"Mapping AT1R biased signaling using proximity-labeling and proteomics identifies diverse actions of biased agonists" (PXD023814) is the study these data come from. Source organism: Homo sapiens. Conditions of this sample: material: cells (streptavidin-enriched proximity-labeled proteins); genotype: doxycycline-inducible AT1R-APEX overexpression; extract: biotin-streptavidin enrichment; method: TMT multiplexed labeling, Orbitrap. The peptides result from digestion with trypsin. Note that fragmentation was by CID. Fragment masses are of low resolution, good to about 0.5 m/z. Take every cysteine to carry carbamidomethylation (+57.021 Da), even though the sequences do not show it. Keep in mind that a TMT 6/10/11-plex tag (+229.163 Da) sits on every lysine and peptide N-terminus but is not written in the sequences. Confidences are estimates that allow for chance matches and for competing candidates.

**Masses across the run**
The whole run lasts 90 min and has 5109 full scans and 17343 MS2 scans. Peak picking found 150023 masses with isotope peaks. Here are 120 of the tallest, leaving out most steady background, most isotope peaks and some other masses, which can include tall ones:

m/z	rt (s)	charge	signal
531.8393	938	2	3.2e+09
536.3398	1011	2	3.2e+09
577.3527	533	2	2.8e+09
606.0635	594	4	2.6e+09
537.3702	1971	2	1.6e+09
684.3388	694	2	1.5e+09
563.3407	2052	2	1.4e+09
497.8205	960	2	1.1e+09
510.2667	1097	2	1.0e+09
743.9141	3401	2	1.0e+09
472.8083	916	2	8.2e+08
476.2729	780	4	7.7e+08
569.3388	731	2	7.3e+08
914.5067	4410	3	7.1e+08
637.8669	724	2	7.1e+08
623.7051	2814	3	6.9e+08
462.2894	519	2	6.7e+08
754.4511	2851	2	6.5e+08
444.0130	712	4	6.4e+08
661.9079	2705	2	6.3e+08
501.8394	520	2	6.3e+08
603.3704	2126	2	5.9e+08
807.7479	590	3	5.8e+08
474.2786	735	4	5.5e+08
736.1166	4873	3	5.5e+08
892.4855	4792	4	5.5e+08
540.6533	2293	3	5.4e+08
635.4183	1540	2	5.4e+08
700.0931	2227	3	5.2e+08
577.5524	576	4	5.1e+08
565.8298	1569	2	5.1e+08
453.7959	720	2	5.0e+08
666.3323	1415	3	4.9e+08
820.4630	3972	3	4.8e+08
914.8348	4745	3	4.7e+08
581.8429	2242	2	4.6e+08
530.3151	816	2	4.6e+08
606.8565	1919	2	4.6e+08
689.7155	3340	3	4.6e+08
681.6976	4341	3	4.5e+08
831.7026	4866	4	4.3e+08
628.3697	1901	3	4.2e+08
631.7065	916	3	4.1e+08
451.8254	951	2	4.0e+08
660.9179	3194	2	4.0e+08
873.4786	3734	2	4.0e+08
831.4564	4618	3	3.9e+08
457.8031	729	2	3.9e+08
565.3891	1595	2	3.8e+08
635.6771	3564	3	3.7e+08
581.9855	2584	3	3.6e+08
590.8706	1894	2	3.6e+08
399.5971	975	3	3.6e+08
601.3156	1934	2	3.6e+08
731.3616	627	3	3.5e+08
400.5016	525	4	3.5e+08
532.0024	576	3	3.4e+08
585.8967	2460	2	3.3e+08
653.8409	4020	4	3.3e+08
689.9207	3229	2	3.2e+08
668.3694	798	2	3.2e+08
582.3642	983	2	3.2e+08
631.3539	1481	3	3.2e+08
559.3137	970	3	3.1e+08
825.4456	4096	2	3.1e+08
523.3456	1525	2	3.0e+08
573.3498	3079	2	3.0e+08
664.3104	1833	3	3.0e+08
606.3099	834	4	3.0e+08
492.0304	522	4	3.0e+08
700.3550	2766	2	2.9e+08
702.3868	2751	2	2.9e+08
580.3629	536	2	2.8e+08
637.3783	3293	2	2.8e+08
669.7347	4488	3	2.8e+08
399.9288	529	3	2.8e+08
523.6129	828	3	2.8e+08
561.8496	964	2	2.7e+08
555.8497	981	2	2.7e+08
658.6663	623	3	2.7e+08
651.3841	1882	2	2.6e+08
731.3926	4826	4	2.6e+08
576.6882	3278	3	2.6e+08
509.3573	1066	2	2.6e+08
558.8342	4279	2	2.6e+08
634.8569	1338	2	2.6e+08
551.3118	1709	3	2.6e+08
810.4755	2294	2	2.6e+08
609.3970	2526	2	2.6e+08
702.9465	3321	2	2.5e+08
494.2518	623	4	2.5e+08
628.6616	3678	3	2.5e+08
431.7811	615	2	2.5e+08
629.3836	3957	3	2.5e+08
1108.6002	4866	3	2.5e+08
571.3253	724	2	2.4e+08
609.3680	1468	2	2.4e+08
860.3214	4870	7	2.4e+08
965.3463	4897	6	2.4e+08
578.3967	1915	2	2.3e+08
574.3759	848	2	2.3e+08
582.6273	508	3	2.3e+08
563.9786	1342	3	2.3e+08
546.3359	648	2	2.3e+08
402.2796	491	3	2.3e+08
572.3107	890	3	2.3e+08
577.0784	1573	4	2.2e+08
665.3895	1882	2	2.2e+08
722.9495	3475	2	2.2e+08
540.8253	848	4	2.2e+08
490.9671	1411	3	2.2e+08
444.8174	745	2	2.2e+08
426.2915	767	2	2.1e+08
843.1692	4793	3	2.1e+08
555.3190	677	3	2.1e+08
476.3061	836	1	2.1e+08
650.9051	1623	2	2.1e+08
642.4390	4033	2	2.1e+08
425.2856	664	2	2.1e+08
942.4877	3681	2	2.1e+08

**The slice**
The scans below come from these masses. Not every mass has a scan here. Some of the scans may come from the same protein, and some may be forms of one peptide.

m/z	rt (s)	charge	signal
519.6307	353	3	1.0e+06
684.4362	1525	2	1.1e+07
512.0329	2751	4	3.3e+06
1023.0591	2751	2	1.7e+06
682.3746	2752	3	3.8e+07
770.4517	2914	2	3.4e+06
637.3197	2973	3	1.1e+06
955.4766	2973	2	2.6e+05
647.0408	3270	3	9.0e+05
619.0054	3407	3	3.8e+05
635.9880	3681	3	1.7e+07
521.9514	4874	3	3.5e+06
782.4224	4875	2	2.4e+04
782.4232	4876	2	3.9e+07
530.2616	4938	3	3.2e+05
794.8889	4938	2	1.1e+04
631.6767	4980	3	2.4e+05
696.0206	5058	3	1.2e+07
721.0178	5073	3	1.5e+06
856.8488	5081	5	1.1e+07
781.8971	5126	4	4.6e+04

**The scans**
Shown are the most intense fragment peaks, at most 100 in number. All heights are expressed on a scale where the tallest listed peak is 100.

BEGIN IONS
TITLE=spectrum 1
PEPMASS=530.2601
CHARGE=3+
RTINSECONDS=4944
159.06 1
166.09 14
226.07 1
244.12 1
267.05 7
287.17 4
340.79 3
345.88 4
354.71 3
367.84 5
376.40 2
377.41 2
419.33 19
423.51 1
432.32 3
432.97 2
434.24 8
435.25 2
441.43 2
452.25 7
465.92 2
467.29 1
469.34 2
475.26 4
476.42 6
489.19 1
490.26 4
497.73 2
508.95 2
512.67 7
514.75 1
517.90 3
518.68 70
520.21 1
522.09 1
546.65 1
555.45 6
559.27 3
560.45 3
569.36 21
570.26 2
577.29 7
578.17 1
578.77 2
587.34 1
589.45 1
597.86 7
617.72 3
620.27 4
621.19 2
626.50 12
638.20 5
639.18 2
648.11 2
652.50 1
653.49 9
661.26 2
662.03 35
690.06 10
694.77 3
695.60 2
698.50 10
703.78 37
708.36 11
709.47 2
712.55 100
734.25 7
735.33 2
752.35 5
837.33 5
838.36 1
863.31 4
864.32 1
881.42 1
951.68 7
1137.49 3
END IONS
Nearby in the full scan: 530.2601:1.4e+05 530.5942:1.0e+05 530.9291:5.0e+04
Suggested sequence: LFSMENWGGATF [99%]
Peak labels:
y_1	166.09
y_2	267.05
b_5^2+	419.33
y_5-H2O	434.24
y_5-H2O M+1	435.25
y_5	452.25
b_6^2+	476.42
b_2	490.26
b_3-H2O	559.27
b_7^2+	569.36
b_3	577.29
b_3 M+1	578.17
b_8^2+	597.86
y_6-H2O	620.27
y_6-H2O M+1	621.19
b_9^2+	626.50
y_6	638.20
y_6 M+1	639.18
b_10^2+	662.03
b_11-H2O^2+	703.78
b_4	708.36
b_4 M+1	709.47
b_11^2+	712.55
y_7	752.35
b_5	837.33
b_5 M+1	838.36
y_8-H2O	863.31
y_8-H2O M+1	864.32
b_7	1137.49

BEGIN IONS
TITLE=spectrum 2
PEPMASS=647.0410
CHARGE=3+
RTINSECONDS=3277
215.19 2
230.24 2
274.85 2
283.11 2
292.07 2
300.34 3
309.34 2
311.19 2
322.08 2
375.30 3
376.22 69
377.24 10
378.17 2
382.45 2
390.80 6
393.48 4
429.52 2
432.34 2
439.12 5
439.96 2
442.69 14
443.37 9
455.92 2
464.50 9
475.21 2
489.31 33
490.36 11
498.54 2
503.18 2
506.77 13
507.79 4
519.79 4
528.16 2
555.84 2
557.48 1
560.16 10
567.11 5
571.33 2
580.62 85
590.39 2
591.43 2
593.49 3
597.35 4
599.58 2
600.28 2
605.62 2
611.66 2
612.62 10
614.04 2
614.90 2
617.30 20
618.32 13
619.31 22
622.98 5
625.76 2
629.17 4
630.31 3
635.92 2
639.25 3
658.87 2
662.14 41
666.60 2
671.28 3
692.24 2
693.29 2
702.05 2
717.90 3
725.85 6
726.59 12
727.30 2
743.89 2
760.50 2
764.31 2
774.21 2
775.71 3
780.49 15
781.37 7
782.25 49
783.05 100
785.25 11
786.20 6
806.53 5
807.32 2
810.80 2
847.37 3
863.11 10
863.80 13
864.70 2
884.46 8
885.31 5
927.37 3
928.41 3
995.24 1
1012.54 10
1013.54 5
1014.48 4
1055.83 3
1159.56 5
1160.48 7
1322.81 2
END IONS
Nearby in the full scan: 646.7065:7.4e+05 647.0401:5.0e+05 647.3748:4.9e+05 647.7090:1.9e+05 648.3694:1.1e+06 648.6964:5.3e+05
Suggested sequence: AQQLDVQFYQLK [99%]
Peak labels:
y_3^2+	309.34
y_1	376.22
y_1 M+1	377.24
y_4^2+	390.80
b_6^2+	442.69
y_5^2+	464.50
y_2	489.31
y_2 M+1	490.36
b_7^2+	506.77
b_8^2+	580.62
y_3	617.30
b_9^2+	662.14
b_10^2+	725.85
y_4	780.49
y_4 M+1	781.37
b_11^2+	782.25
b_5	785.25
b_5 M+1	786.20
b_6	884.46
b_6 M+1	885.31
y_5	927.37
b_7	1012.54
b_7 M+1	1013.54
b_8	1159.56

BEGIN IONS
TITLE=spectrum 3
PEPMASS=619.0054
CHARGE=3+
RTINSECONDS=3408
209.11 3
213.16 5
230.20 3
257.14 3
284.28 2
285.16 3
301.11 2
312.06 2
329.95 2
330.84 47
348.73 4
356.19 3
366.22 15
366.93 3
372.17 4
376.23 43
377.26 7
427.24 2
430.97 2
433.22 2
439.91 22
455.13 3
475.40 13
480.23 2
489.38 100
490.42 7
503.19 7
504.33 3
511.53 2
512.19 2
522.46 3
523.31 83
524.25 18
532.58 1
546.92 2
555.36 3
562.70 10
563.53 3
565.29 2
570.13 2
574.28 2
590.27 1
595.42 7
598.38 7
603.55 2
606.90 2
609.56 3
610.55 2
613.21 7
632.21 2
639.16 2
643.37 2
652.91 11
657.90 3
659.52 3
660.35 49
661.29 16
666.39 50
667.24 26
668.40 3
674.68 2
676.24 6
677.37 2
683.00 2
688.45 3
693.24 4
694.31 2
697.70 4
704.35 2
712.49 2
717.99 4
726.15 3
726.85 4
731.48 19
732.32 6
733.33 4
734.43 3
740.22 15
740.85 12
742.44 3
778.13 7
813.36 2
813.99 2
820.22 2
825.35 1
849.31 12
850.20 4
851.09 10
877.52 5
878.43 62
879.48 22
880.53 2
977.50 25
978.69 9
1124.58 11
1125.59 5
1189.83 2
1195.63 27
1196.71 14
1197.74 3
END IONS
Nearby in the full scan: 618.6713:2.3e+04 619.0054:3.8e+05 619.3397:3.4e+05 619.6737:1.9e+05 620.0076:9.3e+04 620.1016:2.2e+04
Suggested sequence: AAMYPDVFAHFK [99%]
Peak labels:
y_3^2+	330.84
y_4^2+	366.22
b_2	372.17
y_1	376.23
y_1 M+1	377.26
b_6^2+ or y_5^2+	439.91
a_3	475.40
b_7^2+ or y_6^2+	489.38
b_3	503.19
b_3 M+1	504.33
y_2	523.31
y_2 M+1	524.25
y_7^2+	546.92
b_8^2+	562.70
y_8^2+	595.42
b_9^2+	598.38
y_3	660.35
y_3 M+1	661.29
b_4	666.39
b_4 M+1	667.24
y_4	731.48
y_4 M+1	732.32
b_11^2+	740.22
y_10^2+	742.44
y_11^2+	778.13
y_5 or b_6	878.43
b_7 or y_6	977.50
b_8	1124.58
b_8 M+1	1125.59
b_9	1195.63
b_9 M+1	1196.71

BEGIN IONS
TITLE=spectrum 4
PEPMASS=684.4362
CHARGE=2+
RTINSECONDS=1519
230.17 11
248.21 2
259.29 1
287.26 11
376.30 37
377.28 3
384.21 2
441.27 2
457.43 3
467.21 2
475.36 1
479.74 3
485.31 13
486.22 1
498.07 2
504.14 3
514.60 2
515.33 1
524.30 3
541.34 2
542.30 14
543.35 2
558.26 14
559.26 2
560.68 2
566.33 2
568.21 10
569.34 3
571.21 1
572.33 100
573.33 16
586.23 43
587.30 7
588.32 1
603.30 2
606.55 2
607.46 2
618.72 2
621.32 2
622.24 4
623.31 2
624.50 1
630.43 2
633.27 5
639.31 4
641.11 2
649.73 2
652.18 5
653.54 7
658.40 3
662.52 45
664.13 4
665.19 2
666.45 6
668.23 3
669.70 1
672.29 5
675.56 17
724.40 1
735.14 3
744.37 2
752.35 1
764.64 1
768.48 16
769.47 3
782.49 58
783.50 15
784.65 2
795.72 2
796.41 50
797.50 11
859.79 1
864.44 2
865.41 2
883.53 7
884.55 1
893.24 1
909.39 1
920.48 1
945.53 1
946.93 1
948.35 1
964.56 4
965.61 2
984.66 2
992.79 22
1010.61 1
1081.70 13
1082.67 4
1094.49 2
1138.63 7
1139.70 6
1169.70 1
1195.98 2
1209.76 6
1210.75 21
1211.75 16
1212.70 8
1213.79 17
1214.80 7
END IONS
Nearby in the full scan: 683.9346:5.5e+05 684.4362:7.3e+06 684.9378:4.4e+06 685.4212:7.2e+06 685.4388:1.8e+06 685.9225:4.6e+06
Suggested sequence: GPTTPIPVK [99%]
Peak labels:
b_1	287.26
y_1	376.30
y_1 M+1	377.28
b_3	485.31
b_3 M+1	486.22
a_4	558.26
b_4-H2O	568.21
b_4-H2O M+1	569.34
y_3	572.33
y_3 M+1	573.33
b_4	586.23
b_4 M+1	587.30
precursor-H2O^2+	675.56
a_6	768.48
y_5	782.49
y_5 M+1	783.50
b_6	796.41
b_6 M+1	797.50
y_6	883.53
y_6 M+1	884.55
a_8	964.56
y_8	1081.70
y_8 M+1	1082.67

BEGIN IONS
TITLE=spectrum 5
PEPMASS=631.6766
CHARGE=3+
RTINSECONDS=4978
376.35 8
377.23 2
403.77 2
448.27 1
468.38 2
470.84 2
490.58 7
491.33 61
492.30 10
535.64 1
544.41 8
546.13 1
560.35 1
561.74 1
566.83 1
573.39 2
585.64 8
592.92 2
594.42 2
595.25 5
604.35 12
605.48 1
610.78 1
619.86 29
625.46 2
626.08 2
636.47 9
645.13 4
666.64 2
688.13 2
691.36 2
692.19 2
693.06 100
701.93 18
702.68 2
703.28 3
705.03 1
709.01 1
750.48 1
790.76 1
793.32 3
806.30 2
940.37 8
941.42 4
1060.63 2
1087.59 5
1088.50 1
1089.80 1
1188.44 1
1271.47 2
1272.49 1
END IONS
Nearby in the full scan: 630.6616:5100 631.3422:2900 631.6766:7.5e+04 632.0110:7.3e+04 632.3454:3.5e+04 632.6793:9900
Suggested sequence: FTEWFFTTIDK [99%]
Peak labels:
y_1	376.35
b_5^2+	470.84
y_2	491.33
y_2 M+1	492.30
b_6^2+	544.41
b_7-H2O^2+	585.64
y_3	604.35
y_3 M+1	605.48
b_8-H2O^2+	636.47
b_9-H2O^2+	693.06
b_9^2+	701.93
b_4	793.32
b_5	940.37
b_5 M+1	941.42
b_6	1087.59
b_6 M+1	1088.50
b_8-H2O	1271.47
b_8-H2O M+1	1272.49

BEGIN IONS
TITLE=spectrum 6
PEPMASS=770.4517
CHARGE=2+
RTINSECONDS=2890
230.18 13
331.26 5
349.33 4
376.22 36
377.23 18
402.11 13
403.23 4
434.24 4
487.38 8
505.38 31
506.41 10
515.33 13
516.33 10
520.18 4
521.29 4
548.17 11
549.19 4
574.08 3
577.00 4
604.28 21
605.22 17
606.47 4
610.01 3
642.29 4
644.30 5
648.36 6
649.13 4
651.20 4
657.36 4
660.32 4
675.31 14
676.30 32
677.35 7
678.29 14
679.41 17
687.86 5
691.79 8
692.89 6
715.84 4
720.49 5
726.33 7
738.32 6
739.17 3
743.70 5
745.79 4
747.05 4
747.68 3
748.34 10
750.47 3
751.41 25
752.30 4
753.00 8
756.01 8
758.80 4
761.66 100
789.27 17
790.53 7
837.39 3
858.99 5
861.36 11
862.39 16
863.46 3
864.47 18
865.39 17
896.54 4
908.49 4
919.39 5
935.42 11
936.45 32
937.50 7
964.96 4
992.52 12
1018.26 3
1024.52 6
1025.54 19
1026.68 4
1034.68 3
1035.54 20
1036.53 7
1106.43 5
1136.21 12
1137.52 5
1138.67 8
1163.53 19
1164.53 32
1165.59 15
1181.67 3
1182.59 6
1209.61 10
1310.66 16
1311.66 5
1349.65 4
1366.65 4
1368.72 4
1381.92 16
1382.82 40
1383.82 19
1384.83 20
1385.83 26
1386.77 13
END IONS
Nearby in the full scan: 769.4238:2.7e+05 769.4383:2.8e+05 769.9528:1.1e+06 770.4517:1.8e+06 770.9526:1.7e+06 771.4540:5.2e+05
Suggested sequence: FGNGALFVEK [99%]
Peak labels:
a_1	349.33
y_1	376.22
b_2	434.24
y_2	505.38
y_2 M+1	506.41
a_3	520.18
b_3	548.17
b_3 M+1	549.19
y_3	604.28
b_4	605.22
b_5	676.30
b_5 M+1	677.35
y_4	751.41
y_4 M+1	752.30
precursor-H2O^2+	761.66
b_6	789.27
y_5	864.47
a_7	908.49
b_7-NH3	919.39
y_6	935.42
b_7	936.45
b_7 M+1	937.50
y_7	992.52
b_8	1035.54
b_8 M+1	1036.53
y_9	1163.53
b_9	1164.53
b_9 M+1	1165.59

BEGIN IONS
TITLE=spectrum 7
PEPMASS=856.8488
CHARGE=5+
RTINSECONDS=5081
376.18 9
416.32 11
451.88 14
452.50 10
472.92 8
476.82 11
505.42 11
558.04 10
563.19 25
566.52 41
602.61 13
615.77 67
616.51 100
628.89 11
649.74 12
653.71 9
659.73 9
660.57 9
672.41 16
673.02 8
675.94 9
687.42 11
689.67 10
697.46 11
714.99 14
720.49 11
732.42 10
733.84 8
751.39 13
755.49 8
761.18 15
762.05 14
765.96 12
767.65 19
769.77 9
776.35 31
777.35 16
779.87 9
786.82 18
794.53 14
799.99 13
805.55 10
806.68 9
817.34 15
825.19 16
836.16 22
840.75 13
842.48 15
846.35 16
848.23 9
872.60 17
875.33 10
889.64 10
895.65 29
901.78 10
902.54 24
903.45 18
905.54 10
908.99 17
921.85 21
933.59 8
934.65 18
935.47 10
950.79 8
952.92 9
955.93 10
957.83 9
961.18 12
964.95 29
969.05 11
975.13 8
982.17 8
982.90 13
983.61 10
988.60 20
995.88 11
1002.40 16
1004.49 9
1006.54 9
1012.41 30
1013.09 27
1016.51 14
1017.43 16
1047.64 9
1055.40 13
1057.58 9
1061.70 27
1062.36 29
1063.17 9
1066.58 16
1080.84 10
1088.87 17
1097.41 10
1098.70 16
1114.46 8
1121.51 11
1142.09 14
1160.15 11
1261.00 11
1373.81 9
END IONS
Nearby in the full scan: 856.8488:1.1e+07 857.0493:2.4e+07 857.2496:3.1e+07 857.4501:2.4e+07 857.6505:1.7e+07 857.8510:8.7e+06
Suggested sequence: TNIAFLQNVLNNQQFLAGTVDTQFIDENPELFQLR [99%]
Peak labels:
y_3	416.32
y_4	563.19
b_8^2+	566.52
b_9^2+	615.77
b_5	776.35
b_5 M+1	777.35
y_6	805.55
y_7	902.54
y_8	1016.51
b_7	1017.43
y_18^2+	1061.70
y_11	1373.81

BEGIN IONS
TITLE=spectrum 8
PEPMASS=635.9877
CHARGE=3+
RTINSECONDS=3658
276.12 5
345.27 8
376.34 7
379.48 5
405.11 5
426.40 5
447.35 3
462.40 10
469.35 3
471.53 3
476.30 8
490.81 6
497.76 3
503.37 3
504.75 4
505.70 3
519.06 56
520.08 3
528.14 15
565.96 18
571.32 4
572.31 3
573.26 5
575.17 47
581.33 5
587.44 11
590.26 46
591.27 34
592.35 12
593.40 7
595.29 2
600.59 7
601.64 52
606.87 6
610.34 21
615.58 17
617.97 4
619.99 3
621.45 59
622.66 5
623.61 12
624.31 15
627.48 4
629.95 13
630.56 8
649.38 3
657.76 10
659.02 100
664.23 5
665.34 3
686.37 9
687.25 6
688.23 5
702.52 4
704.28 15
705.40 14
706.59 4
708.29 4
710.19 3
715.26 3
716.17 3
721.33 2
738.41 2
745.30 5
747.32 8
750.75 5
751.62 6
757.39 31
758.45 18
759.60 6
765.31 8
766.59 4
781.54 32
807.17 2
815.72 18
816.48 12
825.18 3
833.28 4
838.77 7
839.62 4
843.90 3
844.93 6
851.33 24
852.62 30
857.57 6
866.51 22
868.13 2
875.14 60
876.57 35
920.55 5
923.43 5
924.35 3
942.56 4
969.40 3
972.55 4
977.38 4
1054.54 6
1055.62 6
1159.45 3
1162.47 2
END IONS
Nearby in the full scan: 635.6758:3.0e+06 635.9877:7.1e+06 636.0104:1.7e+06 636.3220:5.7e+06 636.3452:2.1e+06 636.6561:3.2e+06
Suggested sequence: DFTATFGPLDSLNTR and a sodium ion in place of a proton (+21.982 Da), position not fixed by the fragments [90%]
Peak labels:
y_2	276.12
b_1	345.27
y_4	503.37
y_5	590.26
precursor-H2O^3+	629.95
y_12^2+	657.76
b_10^2+	659.02
b_4	664.23
b_4 M+1	665.34
b_5	765.31
y_14^2+	781.54
b_13^2+	815.72
b_14^2+	866.51
b_7	969.40

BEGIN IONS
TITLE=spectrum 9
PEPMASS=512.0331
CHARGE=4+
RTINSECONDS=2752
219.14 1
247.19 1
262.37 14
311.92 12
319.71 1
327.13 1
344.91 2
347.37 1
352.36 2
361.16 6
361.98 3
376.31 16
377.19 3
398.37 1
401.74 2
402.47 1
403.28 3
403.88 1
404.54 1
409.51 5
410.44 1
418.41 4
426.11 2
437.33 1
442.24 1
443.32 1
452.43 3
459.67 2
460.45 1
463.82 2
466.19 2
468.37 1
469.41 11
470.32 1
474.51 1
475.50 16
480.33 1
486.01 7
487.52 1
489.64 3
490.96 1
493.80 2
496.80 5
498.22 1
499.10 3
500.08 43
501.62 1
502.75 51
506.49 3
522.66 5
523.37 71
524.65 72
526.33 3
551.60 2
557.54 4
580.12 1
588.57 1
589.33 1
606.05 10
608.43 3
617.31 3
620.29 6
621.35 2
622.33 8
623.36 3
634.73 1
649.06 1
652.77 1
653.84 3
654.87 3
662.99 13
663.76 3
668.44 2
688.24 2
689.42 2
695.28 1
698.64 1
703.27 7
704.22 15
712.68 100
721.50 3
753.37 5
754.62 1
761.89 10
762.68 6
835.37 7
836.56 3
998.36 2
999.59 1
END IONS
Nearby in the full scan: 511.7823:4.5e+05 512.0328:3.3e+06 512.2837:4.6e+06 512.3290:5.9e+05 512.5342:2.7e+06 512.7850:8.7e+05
Suggested sequence: AVGYTNYPDNVVFK [99%]
Peak labels:
y_2^2+	262.37
y_3^2+	311.92
y_1	376.31
y_1 M+1	377.19
b_7^2+	500.08
y_2	523.37
y_7^2+	524.65
y_8^2+ or b_9^2+	606.05
b_4	620.29
b_4 M+1	621.35
y_3	622.33
y_3 M+1	623.36
y_9^2+ or b_10^2+	662.99
b_11^2+	712.68
b_12^2+	761.89

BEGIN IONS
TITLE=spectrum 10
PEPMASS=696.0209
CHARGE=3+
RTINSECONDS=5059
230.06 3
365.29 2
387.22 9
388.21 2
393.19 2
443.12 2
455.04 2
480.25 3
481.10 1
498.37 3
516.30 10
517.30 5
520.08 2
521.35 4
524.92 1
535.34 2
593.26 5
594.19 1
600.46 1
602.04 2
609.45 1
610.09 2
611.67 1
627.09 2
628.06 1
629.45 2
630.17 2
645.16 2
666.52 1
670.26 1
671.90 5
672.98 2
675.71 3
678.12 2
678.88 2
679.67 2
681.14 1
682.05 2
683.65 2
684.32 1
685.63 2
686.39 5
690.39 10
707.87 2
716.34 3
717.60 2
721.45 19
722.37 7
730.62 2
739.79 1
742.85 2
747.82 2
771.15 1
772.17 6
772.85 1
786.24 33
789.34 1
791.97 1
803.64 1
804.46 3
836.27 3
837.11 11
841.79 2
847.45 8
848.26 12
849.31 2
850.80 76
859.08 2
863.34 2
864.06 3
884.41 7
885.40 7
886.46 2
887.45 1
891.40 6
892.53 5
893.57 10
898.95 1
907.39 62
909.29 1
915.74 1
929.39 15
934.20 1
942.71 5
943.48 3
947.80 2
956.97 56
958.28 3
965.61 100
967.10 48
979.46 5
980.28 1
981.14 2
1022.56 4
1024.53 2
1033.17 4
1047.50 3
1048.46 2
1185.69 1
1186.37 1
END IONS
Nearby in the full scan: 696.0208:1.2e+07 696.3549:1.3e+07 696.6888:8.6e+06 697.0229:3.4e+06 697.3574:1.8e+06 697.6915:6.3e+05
Suggested sequence: no reliable match

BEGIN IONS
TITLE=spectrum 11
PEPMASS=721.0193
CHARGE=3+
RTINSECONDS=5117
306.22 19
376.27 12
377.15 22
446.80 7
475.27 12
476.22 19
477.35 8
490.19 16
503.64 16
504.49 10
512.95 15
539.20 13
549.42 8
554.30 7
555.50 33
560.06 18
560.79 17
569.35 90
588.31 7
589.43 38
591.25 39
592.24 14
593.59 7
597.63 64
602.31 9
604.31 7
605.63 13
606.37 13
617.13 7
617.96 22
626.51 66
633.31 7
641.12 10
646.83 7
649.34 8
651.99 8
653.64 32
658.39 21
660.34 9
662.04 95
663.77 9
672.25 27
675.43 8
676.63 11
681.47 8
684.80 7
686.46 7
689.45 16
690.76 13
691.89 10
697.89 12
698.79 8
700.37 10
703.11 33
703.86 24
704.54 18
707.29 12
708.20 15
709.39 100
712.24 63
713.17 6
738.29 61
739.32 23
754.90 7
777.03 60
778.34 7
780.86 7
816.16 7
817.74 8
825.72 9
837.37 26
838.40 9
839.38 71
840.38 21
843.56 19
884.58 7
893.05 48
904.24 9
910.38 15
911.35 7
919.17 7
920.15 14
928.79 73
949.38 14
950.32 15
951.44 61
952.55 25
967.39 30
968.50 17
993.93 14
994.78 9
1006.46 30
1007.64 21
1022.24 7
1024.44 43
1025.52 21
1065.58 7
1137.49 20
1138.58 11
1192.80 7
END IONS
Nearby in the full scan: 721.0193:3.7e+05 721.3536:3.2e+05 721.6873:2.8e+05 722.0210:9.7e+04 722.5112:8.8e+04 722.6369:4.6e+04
Compared with scan 1, the neutral mass is about 572.28 Da heavier. Shared peaks include that scan's b_2, b_5, b_7, b_8^2+, b_9^2+, b_10^2+ and b_11^2+. Moved by the same mass: scan 1's y_1 to 738.29 (y_6 here), y_2 to 839.38 (y_7 here), y_5 to 1024.44 (y_10 here).
Suggested sequence: LFSMENWGGATFDVAMR [99%]
Peak labels:
y_2	306.22
y_3	377.15
y_8-H2O^2+	446.80
y_4	476.22
y_4 M+1	477.35
b_2	490.19
y_10^2+	512.95
y_5	591.25
y_5 M+1	592.24
b_8^2+	597.63
b_9^2+	626.51
b_10^2+	662.04
b_11^2+	712.24
y_6	738.29
y_6 M+1	739.32
b_12-H2O^2+	777.03
b_5	837.37
b_5 M+1	838.40
y_7	839.38
y_7 M+1	840.38
b_13^2+	843.56
b_14^2+	893.05
y_8	910.38
y_8 M+1	911.35
b_15^2+	928.79
b_6	951.44
b_6 M+1	952.55
y_9	967.39
y_9 M+1	968.50
b_16^2+	993.93
y_10	1024.44
y_10 M+1	1025.52
b_7	1137.49
b_7 M+1	1138.58

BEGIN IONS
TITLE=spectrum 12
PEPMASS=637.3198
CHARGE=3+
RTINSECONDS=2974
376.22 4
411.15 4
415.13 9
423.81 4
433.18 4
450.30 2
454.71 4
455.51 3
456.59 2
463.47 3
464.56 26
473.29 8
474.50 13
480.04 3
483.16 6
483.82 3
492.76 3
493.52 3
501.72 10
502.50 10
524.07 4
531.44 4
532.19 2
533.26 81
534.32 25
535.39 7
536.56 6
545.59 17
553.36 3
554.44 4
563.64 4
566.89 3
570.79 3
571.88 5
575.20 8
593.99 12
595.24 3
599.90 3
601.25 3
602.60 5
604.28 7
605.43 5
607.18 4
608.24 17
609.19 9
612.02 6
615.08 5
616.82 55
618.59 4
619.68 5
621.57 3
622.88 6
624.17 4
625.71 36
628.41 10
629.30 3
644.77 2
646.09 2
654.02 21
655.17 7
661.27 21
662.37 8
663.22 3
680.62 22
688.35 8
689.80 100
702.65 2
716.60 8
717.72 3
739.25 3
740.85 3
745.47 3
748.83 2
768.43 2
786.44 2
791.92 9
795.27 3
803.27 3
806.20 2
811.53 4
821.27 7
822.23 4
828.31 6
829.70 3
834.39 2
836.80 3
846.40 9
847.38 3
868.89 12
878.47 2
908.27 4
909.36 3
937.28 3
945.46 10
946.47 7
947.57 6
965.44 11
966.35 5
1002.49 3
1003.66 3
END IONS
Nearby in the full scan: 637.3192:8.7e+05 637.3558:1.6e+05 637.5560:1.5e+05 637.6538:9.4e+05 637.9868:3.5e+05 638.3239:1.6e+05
Suggested sequence: MDVLGTVGSCGAPNFR [99%]
Peak labels:
b_8^2+	501.72
y_4	533.26
y_4 M+1	534.32
b_9^2+	545.59
b_3	575.20
y_5	604.28
b_10^2+	625.71
b_11^2+	654.02
y_6	661.27
y_6 M+1	662.37
b_4	688.35
b_12^2+	689.80
y_7	821.27
y_7 M+1	822.23
b_6	846.40
b_6 M+1	847.38
b_15^2+	868.89
y_8	908.27
y_8 M+1	909.36
b_7	945.46
b_7 M+1	946.47
y_9	965.44
y_9 M+1	966.35
b_8	1002.49

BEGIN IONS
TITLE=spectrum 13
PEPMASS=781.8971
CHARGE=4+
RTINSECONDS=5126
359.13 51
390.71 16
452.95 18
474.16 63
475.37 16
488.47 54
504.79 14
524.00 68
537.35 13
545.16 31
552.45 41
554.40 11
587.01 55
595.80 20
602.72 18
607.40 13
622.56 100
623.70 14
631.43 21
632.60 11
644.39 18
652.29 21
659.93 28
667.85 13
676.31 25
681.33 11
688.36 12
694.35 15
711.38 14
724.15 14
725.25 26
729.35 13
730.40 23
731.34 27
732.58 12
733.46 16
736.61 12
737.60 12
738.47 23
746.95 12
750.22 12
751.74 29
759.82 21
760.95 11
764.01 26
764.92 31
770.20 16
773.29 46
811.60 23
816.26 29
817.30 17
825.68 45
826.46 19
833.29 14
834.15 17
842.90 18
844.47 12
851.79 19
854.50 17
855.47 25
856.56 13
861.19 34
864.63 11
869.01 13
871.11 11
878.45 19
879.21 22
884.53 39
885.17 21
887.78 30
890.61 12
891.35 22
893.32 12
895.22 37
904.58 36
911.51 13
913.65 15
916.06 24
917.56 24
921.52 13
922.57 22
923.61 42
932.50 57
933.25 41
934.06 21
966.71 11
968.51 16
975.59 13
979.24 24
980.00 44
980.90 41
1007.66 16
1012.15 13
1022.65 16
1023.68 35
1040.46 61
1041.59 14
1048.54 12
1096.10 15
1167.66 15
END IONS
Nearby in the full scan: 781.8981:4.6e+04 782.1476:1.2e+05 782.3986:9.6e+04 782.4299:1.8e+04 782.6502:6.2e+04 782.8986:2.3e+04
Suggested sequence: MLLGMEAAGSAGGVVEAAISYTGDVADPSR [90%]
Peak labels:
y_3	359.13
y_4 or b_2	474.16
y_5	545.16
b_4 or y_6	644.39
y_8	816.26
y_8 M+1	817.30
y_16^2+	825.68
y_19^2+	932.50
b_19^2+	980.00
y_22^2+	1040.46

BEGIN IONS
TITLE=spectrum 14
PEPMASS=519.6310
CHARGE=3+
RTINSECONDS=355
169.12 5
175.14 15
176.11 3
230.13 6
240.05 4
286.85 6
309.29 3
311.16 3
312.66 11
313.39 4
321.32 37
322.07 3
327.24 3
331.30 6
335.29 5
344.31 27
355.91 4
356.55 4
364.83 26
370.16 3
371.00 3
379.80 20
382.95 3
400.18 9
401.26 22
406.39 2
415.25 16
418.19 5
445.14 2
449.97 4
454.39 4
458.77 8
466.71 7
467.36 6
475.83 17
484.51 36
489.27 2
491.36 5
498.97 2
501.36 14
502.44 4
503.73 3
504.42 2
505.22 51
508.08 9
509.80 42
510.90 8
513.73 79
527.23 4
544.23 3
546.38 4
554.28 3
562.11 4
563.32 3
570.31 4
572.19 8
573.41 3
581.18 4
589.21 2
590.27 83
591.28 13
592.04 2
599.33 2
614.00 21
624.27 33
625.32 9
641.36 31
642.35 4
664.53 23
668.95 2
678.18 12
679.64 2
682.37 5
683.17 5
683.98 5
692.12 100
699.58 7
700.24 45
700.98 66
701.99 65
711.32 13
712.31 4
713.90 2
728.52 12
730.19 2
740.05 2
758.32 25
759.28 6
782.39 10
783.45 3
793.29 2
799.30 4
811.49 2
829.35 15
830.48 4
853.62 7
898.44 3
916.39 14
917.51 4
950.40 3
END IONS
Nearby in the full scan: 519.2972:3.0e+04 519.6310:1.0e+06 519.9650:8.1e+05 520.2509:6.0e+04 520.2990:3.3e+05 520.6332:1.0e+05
Suggested sequence: TSTAPAASPNVRR [90%]
Peak labels:
y_1	175.14
y_5^2+	321.32
b_5^2+	344.31
y_6^2+	364.83
b_6^2+	379.80
y_7^2+ or b_2-H2O	400.18
b_7^2+	415.25
b_2	418.19
y_9^2+	484.51
precursor-H2O^3+	513.73
y_4	544.23
b_4-H2O	572.19
b_4	590.27
b_4 M+1	591.28
y_12^2+ or b_11^2+	614.00
y_5-NH3	624.27
y_5-NH3 M+1	625.32
y_5	641.36
y_5 M+1	642.35
b_12^2+	692.12
y_6-NH3	711.32
y_6-NH3 M+1	712.31
b_6	758.32
b_6 M+1	759.28
y_7-NH3	782.39
y_7-NH3 M+1	783.45
y_7	799.30
b_7	829.35
b_7 M+1	830.48
b_8	916.39
b_8 M+1	917.51

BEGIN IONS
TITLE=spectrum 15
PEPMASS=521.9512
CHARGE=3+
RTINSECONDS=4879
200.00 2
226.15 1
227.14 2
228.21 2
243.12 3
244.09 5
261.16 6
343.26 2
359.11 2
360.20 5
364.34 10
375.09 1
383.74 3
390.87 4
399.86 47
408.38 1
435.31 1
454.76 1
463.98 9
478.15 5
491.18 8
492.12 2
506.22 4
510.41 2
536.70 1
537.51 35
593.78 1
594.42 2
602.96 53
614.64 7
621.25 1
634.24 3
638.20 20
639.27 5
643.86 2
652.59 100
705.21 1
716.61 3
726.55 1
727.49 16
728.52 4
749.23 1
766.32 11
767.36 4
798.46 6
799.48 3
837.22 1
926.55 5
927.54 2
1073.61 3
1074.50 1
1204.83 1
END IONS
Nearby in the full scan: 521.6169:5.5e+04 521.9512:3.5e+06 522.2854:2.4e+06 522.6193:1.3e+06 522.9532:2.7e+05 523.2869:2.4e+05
Suggested sequence: IVGDLAQFMVQN [99%]
Peak labels:
y_2-H2O	243.12
y_2-NH3	244.09
y_2	261.16
b_1	343.26
y_3	360.20
b_5^2+	364.34
b_6-H2O^2+	390.87
b_6^2+	399.86
b_7^2+	463.98
y_4	491.18
y_4 M+1	492.12
b_8^2+	537.51
b_9^2+	602.96
y_5	638.20
y_5 M+1	639.27
b_10^2+	652.59
b_11^2+	716.61
b_5	727.49
b_5 M+1	728.52
y_6	766.32
y_6 M+1	767.36
b_6	798.46
b_6 M+1	799.48
b_7	926.55
b_7 M+1	927.54
b_8	1073.61
b_8 M+1	1074.50

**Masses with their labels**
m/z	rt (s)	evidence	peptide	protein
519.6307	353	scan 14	TSTAPAASPNVRR	PC
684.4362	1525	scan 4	GPTTPIPVK	PC
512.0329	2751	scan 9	AVGYTNYPDNVVFK	PC
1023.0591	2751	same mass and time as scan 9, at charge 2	AVGYTNYPDNVVFK	PC
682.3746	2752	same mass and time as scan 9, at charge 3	AVGYTNYPDNVVFK	PC
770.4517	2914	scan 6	FGNGALFVEK	PC
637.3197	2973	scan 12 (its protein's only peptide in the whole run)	MDVLGTVGSCGAPNFR	PALD1 (rests on one peptide)
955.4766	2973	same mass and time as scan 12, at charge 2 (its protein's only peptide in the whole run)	MDVLGTVGSCGAPNFR	PALD1 (rests on one peptide)
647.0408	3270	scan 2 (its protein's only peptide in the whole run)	AQQLDVQFYQLK	MARVELD3 (rests on one peptide)
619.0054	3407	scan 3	AAMYPDVFAHFK	PC
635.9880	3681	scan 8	DFTATFGPLDSLNTR with a sodium ion in place of a proton (+21.982 Da); the site is not settled	PC
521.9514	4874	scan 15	IVGDLAQFMVQN	PC
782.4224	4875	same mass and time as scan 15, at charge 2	IVGDLAQFMVQN	PC
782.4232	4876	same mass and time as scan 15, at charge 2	IVGDLAQFMVQN	PC
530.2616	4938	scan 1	LFSMENWGGATF	PC
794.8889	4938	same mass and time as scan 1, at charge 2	LFSMENWGGATF	PC
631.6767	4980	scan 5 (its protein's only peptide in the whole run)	FTEWFFTTIDK	SIPA1L2 (rests on one peptide)
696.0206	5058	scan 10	unlabelled	-
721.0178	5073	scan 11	LFSMENWGGATFDVAMR	PC
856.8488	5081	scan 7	TNIAFLQNVLNNQQFLAGTVDTQFIDENPELFQLR	PC
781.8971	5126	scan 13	MLLGMEAAGSAGGVVEAAISYTGDVADPSR	PC

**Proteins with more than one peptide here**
- Scans 1, 3, 4, 6, 7, 8, 9, 11, 13, 14 and 15: 11 peptides of Pyruvate carboxylase, mitochondrial (PC, P11498). These scans cover residues 19-31, 228-237, 457-491, 511-519, 601-617, 648-661, 686-715, 913-924 and 1010-1036 of its 1178 residues.